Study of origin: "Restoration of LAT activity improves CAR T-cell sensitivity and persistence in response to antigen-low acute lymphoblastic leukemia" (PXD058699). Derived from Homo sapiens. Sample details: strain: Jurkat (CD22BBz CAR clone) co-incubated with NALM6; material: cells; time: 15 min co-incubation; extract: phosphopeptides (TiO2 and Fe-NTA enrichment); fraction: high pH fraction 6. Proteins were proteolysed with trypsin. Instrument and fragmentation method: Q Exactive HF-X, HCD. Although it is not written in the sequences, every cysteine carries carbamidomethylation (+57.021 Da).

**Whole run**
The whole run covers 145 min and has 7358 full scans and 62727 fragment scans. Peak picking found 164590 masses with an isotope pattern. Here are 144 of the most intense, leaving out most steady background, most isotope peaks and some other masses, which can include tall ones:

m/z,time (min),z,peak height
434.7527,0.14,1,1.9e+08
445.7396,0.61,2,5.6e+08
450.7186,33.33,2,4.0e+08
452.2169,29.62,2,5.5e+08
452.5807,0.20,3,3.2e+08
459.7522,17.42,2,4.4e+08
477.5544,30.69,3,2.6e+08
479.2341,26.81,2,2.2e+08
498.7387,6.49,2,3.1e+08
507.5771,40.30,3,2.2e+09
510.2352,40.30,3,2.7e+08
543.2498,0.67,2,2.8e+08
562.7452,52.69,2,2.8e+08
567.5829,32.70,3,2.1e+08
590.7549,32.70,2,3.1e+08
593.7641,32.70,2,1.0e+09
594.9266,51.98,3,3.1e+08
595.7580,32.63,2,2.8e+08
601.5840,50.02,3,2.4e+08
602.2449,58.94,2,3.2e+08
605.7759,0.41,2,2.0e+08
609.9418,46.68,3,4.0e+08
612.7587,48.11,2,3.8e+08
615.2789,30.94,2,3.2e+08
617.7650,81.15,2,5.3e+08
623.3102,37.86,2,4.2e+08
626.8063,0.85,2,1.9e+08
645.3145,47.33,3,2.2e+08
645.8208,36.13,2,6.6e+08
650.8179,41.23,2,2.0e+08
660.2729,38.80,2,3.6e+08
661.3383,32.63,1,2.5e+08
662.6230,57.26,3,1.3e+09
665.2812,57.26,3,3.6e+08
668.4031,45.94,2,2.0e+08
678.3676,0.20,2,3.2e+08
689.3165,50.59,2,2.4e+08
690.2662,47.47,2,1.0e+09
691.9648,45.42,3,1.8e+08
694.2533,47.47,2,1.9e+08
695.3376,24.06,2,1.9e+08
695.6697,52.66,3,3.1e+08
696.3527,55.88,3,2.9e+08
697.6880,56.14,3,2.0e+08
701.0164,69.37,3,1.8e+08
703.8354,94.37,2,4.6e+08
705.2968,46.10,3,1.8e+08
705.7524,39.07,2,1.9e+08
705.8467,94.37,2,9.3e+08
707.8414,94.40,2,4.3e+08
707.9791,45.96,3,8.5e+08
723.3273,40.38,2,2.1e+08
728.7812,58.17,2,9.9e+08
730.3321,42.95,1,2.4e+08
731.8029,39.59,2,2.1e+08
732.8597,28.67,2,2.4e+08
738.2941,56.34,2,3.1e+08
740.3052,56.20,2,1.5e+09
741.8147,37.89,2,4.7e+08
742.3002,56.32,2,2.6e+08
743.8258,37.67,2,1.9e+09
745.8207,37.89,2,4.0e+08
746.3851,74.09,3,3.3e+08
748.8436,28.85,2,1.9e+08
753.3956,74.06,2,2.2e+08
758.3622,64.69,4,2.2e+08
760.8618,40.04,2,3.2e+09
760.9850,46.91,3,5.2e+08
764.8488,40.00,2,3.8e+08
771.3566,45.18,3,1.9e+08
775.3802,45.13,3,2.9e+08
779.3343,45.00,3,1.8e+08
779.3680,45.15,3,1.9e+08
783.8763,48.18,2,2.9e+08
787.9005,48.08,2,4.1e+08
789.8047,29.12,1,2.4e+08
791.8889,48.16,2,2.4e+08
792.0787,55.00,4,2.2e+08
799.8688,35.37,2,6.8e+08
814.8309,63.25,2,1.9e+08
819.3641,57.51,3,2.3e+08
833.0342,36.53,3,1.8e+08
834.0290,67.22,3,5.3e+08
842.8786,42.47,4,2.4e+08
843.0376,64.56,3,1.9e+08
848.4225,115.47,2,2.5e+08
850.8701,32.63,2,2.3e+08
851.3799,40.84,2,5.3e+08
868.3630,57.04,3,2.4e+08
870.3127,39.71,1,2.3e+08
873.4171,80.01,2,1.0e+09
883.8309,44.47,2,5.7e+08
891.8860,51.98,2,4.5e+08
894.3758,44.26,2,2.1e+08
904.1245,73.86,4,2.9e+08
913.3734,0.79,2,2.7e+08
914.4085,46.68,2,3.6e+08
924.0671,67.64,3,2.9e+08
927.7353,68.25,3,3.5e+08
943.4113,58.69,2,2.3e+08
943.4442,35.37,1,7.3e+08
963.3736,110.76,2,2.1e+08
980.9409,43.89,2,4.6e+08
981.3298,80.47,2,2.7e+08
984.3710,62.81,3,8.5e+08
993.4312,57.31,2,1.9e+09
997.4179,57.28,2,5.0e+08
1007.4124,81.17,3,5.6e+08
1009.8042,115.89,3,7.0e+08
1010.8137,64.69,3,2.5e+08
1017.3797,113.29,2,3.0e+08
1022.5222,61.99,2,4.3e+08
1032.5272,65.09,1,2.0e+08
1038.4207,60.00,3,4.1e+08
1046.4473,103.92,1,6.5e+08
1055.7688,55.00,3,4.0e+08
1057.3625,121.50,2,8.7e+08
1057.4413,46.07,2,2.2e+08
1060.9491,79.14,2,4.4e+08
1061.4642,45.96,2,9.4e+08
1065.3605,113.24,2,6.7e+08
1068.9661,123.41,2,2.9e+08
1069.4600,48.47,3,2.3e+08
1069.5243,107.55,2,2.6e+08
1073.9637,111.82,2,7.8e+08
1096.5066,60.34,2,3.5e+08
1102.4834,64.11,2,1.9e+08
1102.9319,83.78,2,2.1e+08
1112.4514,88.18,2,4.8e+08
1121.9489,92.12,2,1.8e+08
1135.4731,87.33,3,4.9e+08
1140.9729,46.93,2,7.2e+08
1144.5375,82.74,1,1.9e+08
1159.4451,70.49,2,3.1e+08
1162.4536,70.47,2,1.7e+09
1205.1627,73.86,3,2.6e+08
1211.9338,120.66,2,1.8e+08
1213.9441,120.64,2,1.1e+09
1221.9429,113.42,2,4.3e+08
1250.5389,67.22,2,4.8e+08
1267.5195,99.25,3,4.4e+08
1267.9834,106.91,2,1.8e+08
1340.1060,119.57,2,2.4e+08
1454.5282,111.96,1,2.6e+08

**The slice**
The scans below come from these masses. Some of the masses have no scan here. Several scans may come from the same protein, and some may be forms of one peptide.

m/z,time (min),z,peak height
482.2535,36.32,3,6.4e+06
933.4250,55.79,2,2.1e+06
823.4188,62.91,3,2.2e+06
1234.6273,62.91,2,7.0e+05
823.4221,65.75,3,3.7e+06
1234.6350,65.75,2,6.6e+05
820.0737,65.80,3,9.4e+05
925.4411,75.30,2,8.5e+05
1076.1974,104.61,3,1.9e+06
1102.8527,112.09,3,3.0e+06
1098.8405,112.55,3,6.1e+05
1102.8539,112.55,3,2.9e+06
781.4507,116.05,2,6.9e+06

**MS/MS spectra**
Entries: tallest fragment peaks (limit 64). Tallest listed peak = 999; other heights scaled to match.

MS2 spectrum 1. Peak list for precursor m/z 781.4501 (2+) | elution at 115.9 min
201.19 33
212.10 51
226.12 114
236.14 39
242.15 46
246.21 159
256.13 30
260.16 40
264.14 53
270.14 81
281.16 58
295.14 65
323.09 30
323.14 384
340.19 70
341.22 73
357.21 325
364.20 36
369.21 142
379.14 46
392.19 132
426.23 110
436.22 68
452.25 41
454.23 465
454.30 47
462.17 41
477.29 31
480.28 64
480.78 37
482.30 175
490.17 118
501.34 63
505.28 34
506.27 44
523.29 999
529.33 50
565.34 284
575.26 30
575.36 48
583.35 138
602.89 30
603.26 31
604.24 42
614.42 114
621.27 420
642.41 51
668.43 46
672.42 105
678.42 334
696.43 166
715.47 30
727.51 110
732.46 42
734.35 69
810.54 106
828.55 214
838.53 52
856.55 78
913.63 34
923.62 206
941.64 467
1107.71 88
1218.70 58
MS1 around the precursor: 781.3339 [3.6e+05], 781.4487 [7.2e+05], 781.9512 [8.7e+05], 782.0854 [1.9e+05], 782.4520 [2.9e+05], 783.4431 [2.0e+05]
Interpretation: IK[Label:2H(4)]PTGLLTIPS[Phospho]PQI (near certain)
Peaks accounted for:
201.19 33 ?
212.10 51 ?
226.12 114 internal PQ
236.14 39 ?
242.15 46 y2-18
246.21 159 b2
256.13 30 internal PTG
260.16 40 y2
264.14 53 ?
270.14 81 ?
281.16 58 ?
295.14 65 ?
323.09 30 ?
323.14 384 ?
340.19 70 y3-17
341.22 73 ?
357.21 325 y3
364.20 36 ?
369.21 142 internal PTGL
379.14 46 ?
392.19 132 ?
426.23 110 y4-98
436.22 68 ?
452.25 41 ?
454.23 465 ?
454.30 47 ?
462.17 41 ?
477.29 31 ?
480.28 64 ?
480.78 37 ?
482.30 175 internal PTGLL
490.17 118 internal PS[Phospho]PQ
501.34 63 b5
505.28 34 ?
506.27 44 ?
523.29 999 y5-98
529.33 50 ?
565.34 284 ?
575.26 30 ?
575.36 48 ?
583.35 138 internal PTGLLT
602.89 30 b12-98^2
603.26 31 y5-18
604.24 42 y5-17
614.42 114 b6
621.27 420 y5
642.41 51 ?
668.43 46 ?
672.42 105 ?
678.42 334 ?
696.43 166 ?
715.47 30 ?
727.51 110 b7
732.46 42 p-98^2
734.35 69 y6
810.54 106 b8-18
828.55 214 b8
838.53 52 ?
856.55 78 ?
913.63 34 ?
923.62 206 b9-18
941.64 467 b9
1107.71 88 b11-98
1218.70 58 y12-98

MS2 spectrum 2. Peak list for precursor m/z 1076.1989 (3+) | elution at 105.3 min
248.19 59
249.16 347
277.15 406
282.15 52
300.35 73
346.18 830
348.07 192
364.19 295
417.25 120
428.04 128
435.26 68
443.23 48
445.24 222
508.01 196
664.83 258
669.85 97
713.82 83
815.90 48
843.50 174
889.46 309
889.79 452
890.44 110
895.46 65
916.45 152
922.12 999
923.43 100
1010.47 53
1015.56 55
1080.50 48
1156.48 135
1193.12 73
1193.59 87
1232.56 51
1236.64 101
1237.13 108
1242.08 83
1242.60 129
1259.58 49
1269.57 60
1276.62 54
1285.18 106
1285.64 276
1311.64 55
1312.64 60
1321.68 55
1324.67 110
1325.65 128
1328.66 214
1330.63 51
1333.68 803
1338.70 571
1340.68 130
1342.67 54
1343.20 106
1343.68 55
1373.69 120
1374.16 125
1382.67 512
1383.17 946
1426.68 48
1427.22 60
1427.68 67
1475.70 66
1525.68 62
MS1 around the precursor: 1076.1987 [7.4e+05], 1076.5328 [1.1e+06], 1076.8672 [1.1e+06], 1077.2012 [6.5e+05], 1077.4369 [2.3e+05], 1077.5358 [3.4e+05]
Interpretation: YLSVPPSPNISTSESR[Label:13C(6)]S[Phospho]PPEGDTTLFLSR[Label:13C(6)] (toss-up); else YLSVPPSPNISTSES[Phospho]R[Label:13C(6)]SPPEGDTTLFLSR[Label:13C(6)] (long shot); else YLSVPPSPNISTS[Phospho]ESR[Label:13C(6)]SPPEGDTTLFLSR[Label:13C(6)] (long shot); else YLSVPPSPNIS[Phospho]TSESR[Label:13C(6)]SPPEGDTTLFLSR[Label:13C(6)] (long shot)
The doubt is over which residue is modified.
Peaks accounted for (first sequence):
248.19 59 ?
249.16 347 a2
277.15 406 b2
282.15 52 internal PPS
300.35 73 ?
346.18 830 b3-18
348.07 192 ?
364.19 295 b3
417.25 120 ?
428.04 128 ?
435.26 68 ?
443.23 48 ?
445.24 222 b4-18
508.01 196 ?
664.83 258 ?
669.85 97 y12^2
713.82 83 ?
815.90 48 ?
843.50 174 y7
889.46 309 ?
889.79 452 ?
890.44 110 ?
895.46 65 ?
916.45 152 ?
922.12 999 ?
923.43 100 ?
1010.47 53 ?
1015.56 55 y9
1080.50 48 ?
1156.48 135 ?
1193.12 73 y22-98^2
1193.59 87 ?
1232.56 51 ?
1236.64 101 ?
1237.13 108 ?
1242.08 83 y22^2
1242.60 129 ?
1259.58 49 ?
1269.57 60 ?
1276.62 54 y23-18^2
1285.18 106 ?
1285.64 276 ?
1311.64 55 ?
1312.64 60 ?
1321.68 55 y12-17
1324.67 110 ?
1325.65 128 ?
1328.66 214 ?
1330.63 51 ?
1333.68 803 y25-98^2
1338.70 571 y12
1340.68 130 ?
1342.67 54 ?
1343.20 106 ?
1343.68 55 b13
1373.69 120 ?
1374.16 125 y25-17^2
1382.67 512 y25^2
1383.17 946 y25^2 isotope
1426.68 48 ?
1427.22 60 ?
1427.68 67 ?
1475.70 66 y27^2
1525.68 62 ?

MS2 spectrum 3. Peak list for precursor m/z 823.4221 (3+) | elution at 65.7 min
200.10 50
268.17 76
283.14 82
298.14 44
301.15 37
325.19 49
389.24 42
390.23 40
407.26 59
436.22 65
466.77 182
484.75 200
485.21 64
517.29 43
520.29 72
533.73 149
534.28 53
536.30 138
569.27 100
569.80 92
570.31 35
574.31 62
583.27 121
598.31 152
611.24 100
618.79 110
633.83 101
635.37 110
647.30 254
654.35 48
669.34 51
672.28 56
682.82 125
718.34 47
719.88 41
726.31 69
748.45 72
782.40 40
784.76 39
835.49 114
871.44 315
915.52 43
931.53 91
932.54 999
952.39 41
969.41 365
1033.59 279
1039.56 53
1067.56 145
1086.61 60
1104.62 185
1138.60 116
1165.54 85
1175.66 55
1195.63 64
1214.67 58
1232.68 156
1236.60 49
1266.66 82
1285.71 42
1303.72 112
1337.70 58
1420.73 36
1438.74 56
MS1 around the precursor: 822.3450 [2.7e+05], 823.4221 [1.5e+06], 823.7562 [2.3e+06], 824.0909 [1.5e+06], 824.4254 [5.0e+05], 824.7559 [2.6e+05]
Interpretation: NS[Phospho]VER[Label:13C(6)]PAEPVAGAATPSLVEQQK[Label:2H(4)] (near certain)
Peaks accounted for:
200.10 50 internal AGA
268.17 76 internal PVA
283.14 82 b3-98
298.14 44 internal PAE
301.15 37 internal GAAT
325.19 49 internal PVAG
389.24 42 y3-18
390.23 40 y3-17
407.26 59 y3
436.22 65 b8-98^2
466.77 182 y8^2
484.75 200 b9-98^2
485.21 64 b8^2
517.29 43 y9^2
520.29 72 ?
533.73 149 b9^2
534.28 53 b10-98^2
536.30 138 y4
569.27 100 ?
569.80 92 b11-98^2
570.31 35 ?
574.31 62 b5-98
583.27 121 b10^2
598.31 152 b12-98^2
611.24 100 ?
618.79 110 b11^2
633.83 101 b13-98^2
635.37 110 y5
647.30 254 b12^2
654.35 48 internal PSLVEQ
669.34 51 b14-98^2
672.28 56 ?
682.82 125 b13^2
718.34 47 b14^2
719.88 41 b15-98^2
726.31 69 ?
748.45 72 y6
782.40 40 ?
784.76 39 ?
835.49 114 y7
871.44 315 b8-98
915.52 43 y8-17
931.53 91 ?
932.54 999 y8
952.39 41 b8-17
969.41 365 b8
1033.59 279 y9
1039.56 53 ?
1067.56 145 b10-98
1086.61 60 y10-18
1104.62 185 y10
1138.60 116 b11-98
1165.54 85 b10
1175.66 55 y11
1195.63 64 b12-98
1214.67 58 y12-18
1232.68 156 y12
1236.60 49 ?
1266.66 82 b13-98
1285.71 42 y13-18
1303.72 112 y13
1337.70 58 b14-98
1420.73 36 ?
1438.74 56 b15-98

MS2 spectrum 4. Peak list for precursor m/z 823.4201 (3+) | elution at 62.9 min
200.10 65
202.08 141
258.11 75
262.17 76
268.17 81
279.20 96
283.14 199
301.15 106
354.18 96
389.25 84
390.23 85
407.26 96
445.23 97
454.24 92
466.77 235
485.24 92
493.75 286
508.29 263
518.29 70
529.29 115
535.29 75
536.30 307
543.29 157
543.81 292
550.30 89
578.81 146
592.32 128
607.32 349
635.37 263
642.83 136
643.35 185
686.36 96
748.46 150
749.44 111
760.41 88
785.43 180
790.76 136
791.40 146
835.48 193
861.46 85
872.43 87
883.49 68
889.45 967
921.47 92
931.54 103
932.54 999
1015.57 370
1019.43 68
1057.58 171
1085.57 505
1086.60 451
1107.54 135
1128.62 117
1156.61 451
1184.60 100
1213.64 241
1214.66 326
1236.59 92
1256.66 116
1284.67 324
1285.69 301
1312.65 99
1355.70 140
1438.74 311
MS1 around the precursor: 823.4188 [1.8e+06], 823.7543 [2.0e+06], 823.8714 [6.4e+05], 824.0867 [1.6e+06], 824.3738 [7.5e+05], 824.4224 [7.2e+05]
The same precursor as scan 3, but 3 min earlier. A modification may sit on another residue here, which would move the fragments between the two sites. The peaks in common include that scan's y3, y4, y5, y6, y7, y8 and y8^2.
Interpretation: NSVER[Label:13C(6)]PAEPVAGAAT[Phospho]PSLVEQQK[Label:2H(4)] (near certain)
Peaks accounted for:
200.10 65 internal AGA
202.08 141 b2
258.11 75 internal EQ
262.17 76 y2-17
268.17 81 internal PVA
279.20 96 y2
283.14 199 b3-18
301.15 106 b3
354.18 96 ?
389.25 84 y3-18
390.23 85 y3-17
407.26 96 y3
445.23 97 b8^2
454.24 92 ?
466.77 235 y8^2
485.24 92 b9-17^2
493.75 286 b9^2
508.29 263 y9-98^2
518.29 70 y4-18
529.29 115 ?
535.29 75 ?
536.30 307 y4
543.29 157 b10^2
543.81 292 y10-98^2
550.30 89 ?
578.81 146 b11^2
592.32 128 b5
607.32 349 b12^2
635.37 263 y5
642.83 136 b13^2
643.35 185 y13-98^2
686.36 96 ?
748.46 150 y6
749.44 111 ?
760.41 88 b7
785.43 180 ?
790.76 136 p-98^3
791.40 146 ?
835.48 193 y7
861.46 85 a8
872.43 87 b8-17
883.49 68 ?
889.45 967 b8
921.47 92 ?
931.54 103 ?
932.54 999 y8
1015.57 370 y9-98
1019.43 68 ?
1057.58 171 a10
1085.57 505 b10
1086.60 451 ?
1107.54 135 ?
1128.62 117 y22-98^2
1156.61 451 b11
1184.60 100 y10
1213.64 241 b12
1214.66 326 y12-98
1236.59 92 ?
1256.66 116 ?
1284.67 324 b13
1285.69 301 ?
1312.65 99 y12
1355.70 140 b14
1438.74 311 b15-98

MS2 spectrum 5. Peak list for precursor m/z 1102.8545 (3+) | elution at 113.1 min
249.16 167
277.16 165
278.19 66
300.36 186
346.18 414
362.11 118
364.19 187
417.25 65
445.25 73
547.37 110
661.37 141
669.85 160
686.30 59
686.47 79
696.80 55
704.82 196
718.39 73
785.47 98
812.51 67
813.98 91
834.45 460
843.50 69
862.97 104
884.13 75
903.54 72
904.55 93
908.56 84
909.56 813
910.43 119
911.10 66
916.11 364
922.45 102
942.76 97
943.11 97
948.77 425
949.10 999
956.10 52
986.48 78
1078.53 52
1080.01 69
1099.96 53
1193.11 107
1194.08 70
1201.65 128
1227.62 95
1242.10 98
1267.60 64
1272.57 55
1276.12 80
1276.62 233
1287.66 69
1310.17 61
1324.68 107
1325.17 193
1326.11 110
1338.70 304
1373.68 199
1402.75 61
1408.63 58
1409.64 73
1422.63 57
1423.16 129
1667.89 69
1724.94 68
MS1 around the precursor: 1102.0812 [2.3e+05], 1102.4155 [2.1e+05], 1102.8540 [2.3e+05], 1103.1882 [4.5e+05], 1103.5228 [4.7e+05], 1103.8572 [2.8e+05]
Interpretation: YLSVPPS[Phospho]PNISTSESR[Label:13C(6)]S[Phospho]PPEGDTTLFLSR[Label:13C(6)] (long shot); else YLSVPPS[Phospho]PNIS[Phospho]TSESR[Label:13C(6)]SPPEGDTTLFLSR[Label:13C(6)] (long shot); else YLSVPPS[Phospho]PNISTS[Phospho]ESR[Label:13C(6)]SPPEGDTTLFLSR[Label:13C(6)] (long shot); else YLSVPPS[Phospho]PNISTSES[Phospho]R[Label:13C(6)]SPPEGDTTLFLSR[Label:13C(6)] (long shot)
The doubt is over which residue is modified.
Peaks accounted for (first sequence):
249.16 167 a2
277.16 165 b2
278.19 66 ?
300.36 186 ?
346.18 414 b3-18
362.11 118 internal PPS[Phospho]
364.19 187 b3
417.25 65 ?
445.25 73 b4-18
547.37 110 ?
661.37 141 ?
669.85 160 y12^2
686.30 59 ?
686.47 79 ?
696.80 55 ?
704.82 196 ?
718.39 73 ?
785.47 98 ?
812.51 67 ?
813.98 91 ?
834.45 460 ?
843.50 69 y7
862.97 104 ?
884.13 75 ?
903.54 72 ?
904.55 93 ?
908.56 84 ?
909.56 813 ?
910.43 119 ?
911.10 66 ?
916.11 364 ?
922.45 102 ?
942.76 97 ?
943.11 97 ?
948.77 425 ?
949.10 999 ?
956.10 52 ?
986.48 78 ?
1078.53 52 ?
1080.01 69 y19^2
1099.96 53 ?
1193.11 107 y22-98^2
1194.08 70 ?
1201.65 128 ?
1227.62 95 ?
1242.10 98 y22^2
1267.60 64 ?
1272.57 55 ?
1276.12 80 ?
1276.62 233 ?
1287.66 69 ?
1310.17 61 ?
1324.68 107 ?
1325.17 193 ?
1326.11 110 ?
1338.70 304 y12
1373.68 199 ?
1402.75 61 ?
1408.63 58 ?
1409.64 73 ?
1422.63 57 ?
1423.16 129 ?
1667.89 69 ?
1724.94 68 ?

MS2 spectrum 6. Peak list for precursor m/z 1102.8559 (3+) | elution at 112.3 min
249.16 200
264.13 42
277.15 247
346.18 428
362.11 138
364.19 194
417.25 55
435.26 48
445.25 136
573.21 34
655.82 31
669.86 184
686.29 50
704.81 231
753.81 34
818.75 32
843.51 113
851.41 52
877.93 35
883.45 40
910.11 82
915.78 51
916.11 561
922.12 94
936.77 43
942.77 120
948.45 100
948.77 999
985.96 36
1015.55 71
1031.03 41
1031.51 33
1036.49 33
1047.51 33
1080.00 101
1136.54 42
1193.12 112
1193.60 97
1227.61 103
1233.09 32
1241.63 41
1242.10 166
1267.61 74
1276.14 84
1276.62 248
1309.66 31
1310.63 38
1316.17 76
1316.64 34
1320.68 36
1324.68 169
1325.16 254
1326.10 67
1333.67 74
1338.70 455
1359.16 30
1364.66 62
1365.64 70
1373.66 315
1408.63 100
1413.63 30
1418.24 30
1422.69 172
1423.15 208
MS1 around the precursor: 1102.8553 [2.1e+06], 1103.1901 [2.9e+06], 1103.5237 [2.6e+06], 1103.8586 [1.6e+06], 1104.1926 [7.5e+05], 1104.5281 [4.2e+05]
Interpretation: YLSVPPS[Phospho]PNISTSESR[Label:13C(6)]S[Phospho]PPEGDTTLFLSR[Label:13C(6)] (likely); else YLSVPPS[Phospho]PNISTSES[Phospho]R[Label:13C(6)]SPPEGDTTLFLSR[Label:13C(6)] (long shot); else YLSVPPS[Phospho]PNISTS[Phospho]ESR[Label:13C(6)]SPPEGDTTLFLSR[Label:13C(6)] (long shot)
The doubt is over which residue is modified.
Peaks accounted for (first sequence):
249.16 200 a2
264.13 42 ?
277.15 247 b2
346.18 428 b3-18
362.11 138 internal PPS[Phospho]
364.19 194 b3
417.25 55 ?
435.26 48 ?
445.25 136 b4-18
573.21 34 internal PPS[Phospho]PN
655.82 31 ?
669.86 184 y12^2
686.29 50 internal PPS[Phospho]PNI
704.81 231 ?
753.81 34 ?
818.75 32 ?
843.51 113 y7
851.41 52 ?
877.93 35 y15^2
883.45 40 ?
910.11 82 ?
915.78 51 ?
916.11 561 ?
922.12 94 ?
936.77 43 ?
942.77 120 ?
948.45 100 ?
948.77 999 ?
985.96 36 y17^2
1015.55 71 y9
1031.03 41 y19-98^2
1031.51 33 ?
1036.49 33 y18^2
1047.51 33 ?
1080.00 101 y19^2
1136.54 42 y20^2
1193.12 112 y22-98^2
1193.60 97 ?
1227.61 103 ?
1233.09 32 y22-18^2
1241.63 41 y11
1242.10 166 y22^2
1267.61 74 ?
1276.14 84 ?
1276.62 248 y23-98^2
1309.66 31 ?
1310.63 38 ?
1316.17 76 ?
1316.64 34 ?
1320.68 36 y12-18
1324.68 169 ?
1325.16 254 ?
1326.10 67 ?
1333.67 74 ?
1338.70 455 y12
1359.16 30 ?
1364.66 62 ?
1365.64 70 ?
1373.66 315 y25-98^2
1408.63 100 ?
1413.63 30 y25-18^2
1418.24 30 ?
1422.69 172 ?
1423.15 208 ?

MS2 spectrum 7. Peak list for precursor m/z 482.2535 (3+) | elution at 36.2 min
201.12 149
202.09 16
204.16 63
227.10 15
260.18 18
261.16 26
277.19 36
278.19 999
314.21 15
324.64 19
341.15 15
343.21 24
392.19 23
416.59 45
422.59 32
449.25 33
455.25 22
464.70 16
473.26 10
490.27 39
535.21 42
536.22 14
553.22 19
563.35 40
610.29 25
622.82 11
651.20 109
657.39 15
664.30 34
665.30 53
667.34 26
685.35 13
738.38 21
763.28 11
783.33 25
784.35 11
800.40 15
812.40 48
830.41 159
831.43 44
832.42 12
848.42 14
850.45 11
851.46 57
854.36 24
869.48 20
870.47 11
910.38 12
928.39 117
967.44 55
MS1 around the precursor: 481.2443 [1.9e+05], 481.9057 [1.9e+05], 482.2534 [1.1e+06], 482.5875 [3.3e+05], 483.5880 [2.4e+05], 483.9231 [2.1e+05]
Interpretation: SILAK[Label:2H(4)]PSSS[Phospho]PDPR[Label:13C(6)] (toss-up); else SILAK[Label:2H(4)]PSS[Phospho]SPDPR[Label:13C(6)] (long shot); else SILAK[Label:2H(4)]PS[Phospho]SSPDPR[Label:13C(6)] (long shot)
The doubt is over which residue is modified.
Peaks accounted for (first sequence):
201.12 149 b2
202.09 16 ?
204.16 63 internal AK[Label:2H(4)]
227.10 15 ?
260.18 18 y2-18
261.16 26 y2-17
277.19 36 ?
278.19 999 y2
314.21 15 b3
324.64 19 ?
341.15 15 ?
343.21 24 ?
392.19 23 ?
416.59 45 ?
422.59 32 ?
449.25 33 ?
455.25 22 ?
464.70 16 y8^2
473.26 10 ?
490.27 39 y4
535.21 42 ?
536.22 14 ?
553.22 19 ?
563.35 40 ?
610.29 25 ?
622.82 11 y11^2
651.20 109 internal PSSS[Phospho]PD
657.39 15 ?
664.30 34 ?
665.30 53 ?
667.34 26 ?
685.35 13 ?
738.38 21 ?
763.28 11 ?
783.33 25 ?
784.35 11 ?
800.40 15 ?
812.40 48 ?
830.41 159 y8-98
831.43 44 ?
832.42 12 ?
848.42 14 ?
850.45 11 ?
851.46 57 ?
854.36 24 ?
869.48 20 ?
870.47 11 ?
910.38 12 y8-18
928.39 117 y8
967.44 55 ?

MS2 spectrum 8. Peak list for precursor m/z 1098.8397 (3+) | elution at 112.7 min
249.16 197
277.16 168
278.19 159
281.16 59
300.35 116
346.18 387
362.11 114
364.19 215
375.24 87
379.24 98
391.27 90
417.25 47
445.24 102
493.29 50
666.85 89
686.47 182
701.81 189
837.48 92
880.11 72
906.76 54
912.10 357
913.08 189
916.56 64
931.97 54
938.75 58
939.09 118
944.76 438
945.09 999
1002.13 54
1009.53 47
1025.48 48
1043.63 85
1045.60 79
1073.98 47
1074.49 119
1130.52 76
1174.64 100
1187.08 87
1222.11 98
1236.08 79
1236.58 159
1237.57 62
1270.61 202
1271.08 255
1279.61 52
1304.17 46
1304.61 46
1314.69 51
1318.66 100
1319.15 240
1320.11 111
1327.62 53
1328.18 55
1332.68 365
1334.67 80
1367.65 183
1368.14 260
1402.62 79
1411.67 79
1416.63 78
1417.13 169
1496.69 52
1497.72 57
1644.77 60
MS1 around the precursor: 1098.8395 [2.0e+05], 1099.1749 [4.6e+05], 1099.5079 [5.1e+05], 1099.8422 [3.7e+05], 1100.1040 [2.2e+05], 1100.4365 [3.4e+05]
Interpretation: YLSVPPS[Phospho]PNISTSESRS[Phospho]PPEGDTTLFLSR (long shot); else YLSVPPS[Phospho]PNIS[Phospho]TSESRSPPEGDTTLFLSR (long shot); else YLSVPPS[Phospho]PNISTSES[Phospho]RSPPEGDTTLFLSR (long shot); else YLSVPPS[Phospho]PNISTS[Phospho]ESRSPPEGDTTLFLSR (long shot)
The doubt is over which residue is modified.
Peaks accounted for (first sequence):
249.16 197 a2
277.16 168 b2
278.19 159 ?
281.16 59 ?
300.35 116 ?
346.18 387 b3-18
362.11 114 internal PPS[Phospho]
364.19 215 b3
375.24 87 ?
379.24 98 ?
391.27 90 ?
417.25 47 ?
445.24 102 b4-18
493.29 50 ?
666.85 89 y12^2
686.47 182 ?
701.81 189 ?
837.48 92 y7
880.11 72 ?
906.76 54 ?
912.10 357 ?
913.08 189 ?
916.56 64 ?
931.97 54 ?
938.75 58 ?
939.09 118 ?
944.76 438 ?
945.09 999 ?
1002.13 54 ?
1009.53 47 y9
1025.48 48 ?
1043.63 85 ?
1045.60 79 ?
1073.98 47 y19^2
1074.49 119 y19^2 isotope
1130.52 76 y20^2
1174.64 100 ?
1187.08 87 y22-98^2
1222.11 98 ?
1236.08 79 y22^2
1236.58 159 y22^2 isotope
1237.57 62 ?
1270.61 202 y23-98^2
1271.08 255 ?
1279.61 52 ?
1304.17 46 ?
1304.61 46 ?
1314.69 51 y12-18
1318.66 100 ?
1319.15 240 ?
1320.11 111 ?
1327.62 53 ?
1328.18 55 ?
1332.68 365 y12
1334.67 80 ?
1367.65 183 y25-98^2
1368.14 260 ?
1402.62 79 ?
1411.67 79 b26-98^2
1416.63 78 y25^2
1417.13 169 y25^2 isotope
1496.69 52 ?
1497.72 57 ?
1644.77 60 ?

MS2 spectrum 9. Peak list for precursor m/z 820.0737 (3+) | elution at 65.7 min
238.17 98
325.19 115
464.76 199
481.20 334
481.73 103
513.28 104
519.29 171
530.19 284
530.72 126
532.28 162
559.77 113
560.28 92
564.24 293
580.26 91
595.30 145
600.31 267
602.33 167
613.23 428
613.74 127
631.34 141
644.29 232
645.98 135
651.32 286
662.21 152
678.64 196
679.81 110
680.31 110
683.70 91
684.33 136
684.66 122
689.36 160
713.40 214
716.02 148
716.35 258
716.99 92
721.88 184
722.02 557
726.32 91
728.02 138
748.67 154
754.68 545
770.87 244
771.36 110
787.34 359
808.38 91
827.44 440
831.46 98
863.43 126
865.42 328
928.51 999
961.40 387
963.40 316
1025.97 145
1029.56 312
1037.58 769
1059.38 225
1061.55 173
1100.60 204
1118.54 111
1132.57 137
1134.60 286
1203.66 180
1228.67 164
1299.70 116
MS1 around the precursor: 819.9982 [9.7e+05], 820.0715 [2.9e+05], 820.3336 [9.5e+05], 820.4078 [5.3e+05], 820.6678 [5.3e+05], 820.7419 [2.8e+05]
Interpretation: NS[Phospho]VERPAEPVAGAATPSLVEQQK (near certain)
Peaks accounted for:
238.17 98 ?
325.19 115 ?
464.76 199 y8^2
481.20 334 ?
481.73 103 b9-98^2
513.28 104 ?
519.29 171 ?
530.19 284 ?
530.72 126 b9^2
532.28 162 y4
559.77 113 ?
560.28 92 ?
564.24 293 ?
580.26 91 b10^2
595.30 145 b12-98^2
600.31 267 ?
602.33 167 ?
613.23 428 ?
613.74 127 ?
631.34 141 y5
644.29 232 b12^2
645.98 135 ?
651.32 286 ?
662.21 152 ?
678.64 196 ?
679.81 110 b13^2
680.31 110 b13^2 isotope
683.70 91 ?
684.33 136 ?
684.66 122 ?
689.36 160 ?
713.40 214 ?
716.02 148 ?
716.35 258 ?
716.99 92 ?
721.88 184 ?
722.02 557 ?
726.32 91 ?
728.02 138 ?
748.67 154 ?
754.68 545 ?
770.87 244 ?
771.36 110 ?
787.34 359 ?
808.38 91 ?
827.44 440 ?
831.46 98 y7
863.43 126 ?
865.42 328 b8-98
928.51 999 y8
961.40 387 ?
963.40 316 b8
1025.97 145 ?
1029.56 312 y9
1037.58 769 ?
1059.38 225 ?
1061.55 173 b10-98
1100.60 204 y10
1118.54 111 ?
1132.57 137 b11-98
1134.60 286 ?
1203.66 180 ?
1228.67 164 y12
1299.70 116 y13

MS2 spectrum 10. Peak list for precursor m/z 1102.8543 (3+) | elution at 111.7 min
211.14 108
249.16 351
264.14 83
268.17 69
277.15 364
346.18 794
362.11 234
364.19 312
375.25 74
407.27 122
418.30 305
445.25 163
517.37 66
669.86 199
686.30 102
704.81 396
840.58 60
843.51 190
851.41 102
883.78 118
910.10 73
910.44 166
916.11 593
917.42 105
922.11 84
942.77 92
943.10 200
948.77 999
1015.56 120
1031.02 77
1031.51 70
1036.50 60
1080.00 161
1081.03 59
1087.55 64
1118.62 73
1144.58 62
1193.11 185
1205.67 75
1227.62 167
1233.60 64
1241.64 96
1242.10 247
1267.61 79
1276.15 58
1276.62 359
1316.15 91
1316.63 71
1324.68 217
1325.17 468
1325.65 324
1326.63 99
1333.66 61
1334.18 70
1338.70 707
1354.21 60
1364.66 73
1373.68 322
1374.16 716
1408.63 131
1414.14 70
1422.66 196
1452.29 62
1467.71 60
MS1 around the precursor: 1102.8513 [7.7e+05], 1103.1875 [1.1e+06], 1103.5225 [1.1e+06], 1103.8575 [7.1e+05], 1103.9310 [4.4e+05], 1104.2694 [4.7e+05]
Interpretation: YLSVPPS[Phospho]PNISTSESR[Label:13C(6)]S[Phospho]PPEGDTTLFLSR[Label:13C(6)] (toss-up); else YLSVPPS[Phospho]PNISTS[Phospho]ESR[Label:13C(6)]SPPEGDTTLFLSR[Label:13C(6)] (long shot); else YLSVPPS[Phospho]PNISTSES[Phospho]R[Label:13C(6)]SPPEGDTTLFLSR[Label:13C(6)] (long shot); else YLSVPPS[Phospho]PNIST[Phospho]SESR[Label:13C(6)]SPPEGDTTLFLSR[Label:13C(6)] (long shot)
The doubt is over which residue is modified.
Peaks accounted for (first sequence):
211.14 108 ?
249.16 351 a2
264.14 83 ?
268.17 69 y2
277.15 364 b2
346.18 794 b3-18
362.11 234 internal PPS[Phospho]
364.19 312 b3
375.25 74 ?
407.27 122 ?
418.30 305 ?
445.25 163 b4-18
517.37 66 ?
669.86 199 y12^2
686.30 102 internal PPS[Phospho]PNI
704.81 396 ?
840.58 60 ?
843.51 190 y7
851.41 102 ?
883.78 118 ?
910.10 73 ?
910.44 166 ?
916.11 593 ?
917.42 105 ?
922.11 84 ?
942.77 92 ?
943.10 200 ?
948.77 999 ?
1015.56 120 y9
1031.02 77 y19-98^2
1031.51 70 ?
1036.50 60 y18^2
1080.00 161 y19^2
1081.03 59 ?
1087.55 64 y20-98^2
1118.62 73 ?
1144.58 62 y10
1193.11 185 y22-98^2
1205.67 75 ?
1227.62 167 ?
1233.60 64 y22-17^2
1241.64 96 y11
1242.10 247 y22^2
1267.61 79 ?
1276.15 58 ?
1276.62 359 y23-98^2
1316.15 91 ?
1316.63 71 ?
1324.68 217 ?
1325.17 468 ?
1325.65 324 b13-98
1326.63 99 ?
1333.66 61 ?
1334.18 70 ?
1338.70 707 y12
1354.21 60 ?
1364.66 73 ?
1373.68 322 y25-98^2
1374.16 716 ?
1408.63 131 ?
1414.14 70 y25-17^2
1422.66 196 y25^2
1452.29 62 ?
1467.71 60 ?

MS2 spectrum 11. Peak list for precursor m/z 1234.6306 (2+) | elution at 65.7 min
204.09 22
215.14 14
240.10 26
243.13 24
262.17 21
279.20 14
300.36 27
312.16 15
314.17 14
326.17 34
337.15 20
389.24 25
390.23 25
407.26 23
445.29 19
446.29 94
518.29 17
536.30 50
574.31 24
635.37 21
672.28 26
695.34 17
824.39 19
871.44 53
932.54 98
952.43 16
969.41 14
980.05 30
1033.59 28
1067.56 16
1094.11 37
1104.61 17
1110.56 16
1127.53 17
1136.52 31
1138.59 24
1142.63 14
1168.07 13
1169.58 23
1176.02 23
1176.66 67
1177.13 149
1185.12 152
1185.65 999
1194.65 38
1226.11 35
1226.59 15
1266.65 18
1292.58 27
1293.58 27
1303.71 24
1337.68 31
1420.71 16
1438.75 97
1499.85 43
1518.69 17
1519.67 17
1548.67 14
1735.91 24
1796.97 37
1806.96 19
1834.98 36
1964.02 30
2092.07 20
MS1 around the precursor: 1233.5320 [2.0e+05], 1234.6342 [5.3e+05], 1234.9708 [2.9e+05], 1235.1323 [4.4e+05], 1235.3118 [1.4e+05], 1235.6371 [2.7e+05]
The same neutral mass as scan 3, in a different charge state and at about the same time. Shared peaks include that scan's b8, y3, y4, y5, y8, y9, y10 and y13.
Interpretation: NS[Phospho]VER[Label:13C(6)]PAEPVAGAATPSLVEQQK[Label:2H(4)] (near certain)
Peaks accounted for:
204.09 22 ?
215.14 14 ?
240.10 26 ?
243.13 24 ?
262.17 21 y2-17
279.20 14 y2
300.36 27 ?
312.16 15 ?
314.17 14 ?
326.17 34 internal EPV
337.15 20 ?
389.24 25 y3-18
390.23 25 y3-17
407.26 23 y3
445.29 19 ?
446.29 94 ?
518.29 17 y4-18
536.30 50 y4
574.31 24 b5-98
635.37 21 y5
672.28 26 b5
695.34 17 ?
824.39 19 ?
871.44 53 b8-98
932.54 98 y8
952.43 16 ?
969.41 14 b8
980.05 30 y19^2
1033.59 28 y9
1067.56 16 b10-98
1094.11 37 y21^2
1104.61 17 y10
1110.56 16 b22-98^2
1127.53 17 ?
1136.52 31 ?
1138.59 24 b11-98
1142.63 14 ?
1168.07 13 ?
1169.58 23 ?
1176.02 23 ?
1176.66 67 ?
1177.13 149 ?
1185.12 152 ?
1185.65 999 p-98^2
1194.65 38 ?
1226.11 35 p-17^2
1226.59 15 ?
1266.65 18 b13-98
1292.58 27 ?
1293.58 27 b12
1303.71 24 y13
1337.68 31 b14-98
1420.71 16 ?
1438.75 97 b15-98
1499.85 43 y15
1518.69 17 b15-18
1519.67 17 b15-17
1548.67 14 ?
1735.91 24 b18-98
1796.97 37 y18
1806.96 19 ?
1834.98 36 b19-98
1964.02 30 b20-98
2092.07 20 b21-98

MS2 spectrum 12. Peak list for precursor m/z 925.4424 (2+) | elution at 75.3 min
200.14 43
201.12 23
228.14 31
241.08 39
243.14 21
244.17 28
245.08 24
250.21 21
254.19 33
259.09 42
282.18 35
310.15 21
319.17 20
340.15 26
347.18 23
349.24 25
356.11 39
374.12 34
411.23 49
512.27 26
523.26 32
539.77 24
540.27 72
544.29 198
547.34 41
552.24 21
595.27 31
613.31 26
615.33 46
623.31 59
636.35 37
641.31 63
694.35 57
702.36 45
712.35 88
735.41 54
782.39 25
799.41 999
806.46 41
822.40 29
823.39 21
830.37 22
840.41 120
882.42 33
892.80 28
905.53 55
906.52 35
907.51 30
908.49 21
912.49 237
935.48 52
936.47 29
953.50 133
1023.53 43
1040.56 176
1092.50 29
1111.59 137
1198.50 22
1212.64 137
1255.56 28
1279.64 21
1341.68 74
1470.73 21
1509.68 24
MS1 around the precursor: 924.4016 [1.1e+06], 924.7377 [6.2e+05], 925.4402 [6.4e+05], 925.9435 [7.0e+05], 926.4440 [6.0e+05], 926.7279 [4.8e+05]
Interpretation: VS[Phospho]LEETAQLPSAPQGSR (near certain)
Peaks accounted for:
200.14 43 ?
201.12 23 ?
228.14 31 ?
241.08 39 internal EE-18
243.14 21 internal LE
244.17 28 ?
245.08 24 ?
250.21 21 ?
254.19 33 ?
259.09 42 internal EE
282.18 35 b3-98
310.15 21 ?
319.17 20 y3
340.15 26 ?
347.18 23 ?
349.24 25 ?
356.11 39 ?
374.12 34 ?
411.23 49 b4-98
512.27 26 y10-17^2
523.26 32 ?
539.77 24 ?
540.27 72 b5-98
544.29 198 y5
547.34 41 ?
552.24 21 ?
595.27 31 ?
613.31 26 ?
615.33 46 ?
623.31 59 ?
636.35 37 ?
641.31 63 b6-98
694.35 57 ?
702.36 45 y7
712.35 88 b7-98
735.41 54 ?
782.39 25 y8-17
799.41 999 y8
806.46 41 ?
822.40 29 ?
823.39 21 ?
830.37 22 ?
840.41 120 b8-98
882.42 33 ?
892.80 28 ?
905.53 55 ?
906.52 35 ?
907.51 30 ?
908.49 21 ?
912.49 237 y9
935.48 52 ?
936.47 29 ?
953.50 133 b9-98
1023.53 43 y10-17
1040.56 176 y10
1092.50 29 ?
1111.59 137 y11
1198.50 22 ?
1212.64 137 y12
1255.56 28 ?
1279.64 21 ?
1341.68 74 y13
1470.73 21 y14
1509.68 24 ?

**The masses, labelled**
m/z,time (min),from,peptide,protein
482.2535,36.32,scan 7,SILAK[Label:2H(4)]PSSS[Phospho]PDPR[Label:13C(6)] (only a guess),"DIDO1, if the peptide is right"
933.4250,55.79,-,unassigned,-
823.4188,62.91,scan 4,NSVER[Label:13C(6)]PAEPVAGAAT[Phospho]PSLVEQQK[Label:2H(4)],DIDO1
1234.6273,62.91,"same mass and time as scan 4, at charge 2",NSVER[Label:13C(6)]PAEPVAGAAT[Phospho]PSLVEQQK[Label:2H(4)],DIDO1
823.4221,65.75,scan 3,NS[Phospho]VER[Label:13C(6)]PAEPVAGAATPSLVEQQK[Label:2H(4)],DIDO1
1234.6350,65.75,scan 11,NS[Phospho]VER[Label:13C(6)]PAEPVAGAATPSLVEQQK[Label:2H(4)],DIDO1
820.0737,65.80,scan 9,NS[Phospho]VERPAEPVAGAATPSLVEQQK,DIDO1
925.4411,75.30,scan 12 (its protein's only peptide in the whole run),VS[Phospho]LEETAQLPSAPQGSR,PYM1 (rests on one peptide)
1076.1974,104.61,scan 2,YLSVPPSPNISTSESR[Label:13C(6)]S[Phospho]PPEGDTTLFLSR[Label:13C(6)] (only a guess),"DIDO1, if the peptide is right"
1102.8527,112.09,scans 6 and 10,YLSVPPS[Phospho]PNISTSESR[Label:13C(6)]S[Phospho]PPEGDTTLFLSR[Label:13C(6)] (site uncertain),DIDO1
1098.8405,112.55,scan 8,YLSVPPS[Phospho]PNISTSESRS[Phospho]PPEGDTTLFLSR (only a guess),"DIDO1, if the peptide is right"
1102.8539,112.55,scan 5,YLSVPPS[Phospho]PNISTSESR[Label:13C(6)]S[Phospho]PPEGDTTLFLSR[Label:13C(6)] (only a guess),"DIDO1, if the peptide is right"
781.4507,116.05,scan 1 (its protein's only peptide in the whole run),IK[Label:2H(4)]PTGLLTIPS[Phospho]PQI,TBCK (rests on one peptide)

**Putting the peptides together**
- Scans 3, 4, 6, 9, 10 and 11: 2 peptides of Death-inducer obliterator 1 (DIDO1, Q9BTC0). These scans cover residues 1024-1052 and 1455-1477 of its 2240 residues. Scans 2, 5, 7 and 8 may belong here too.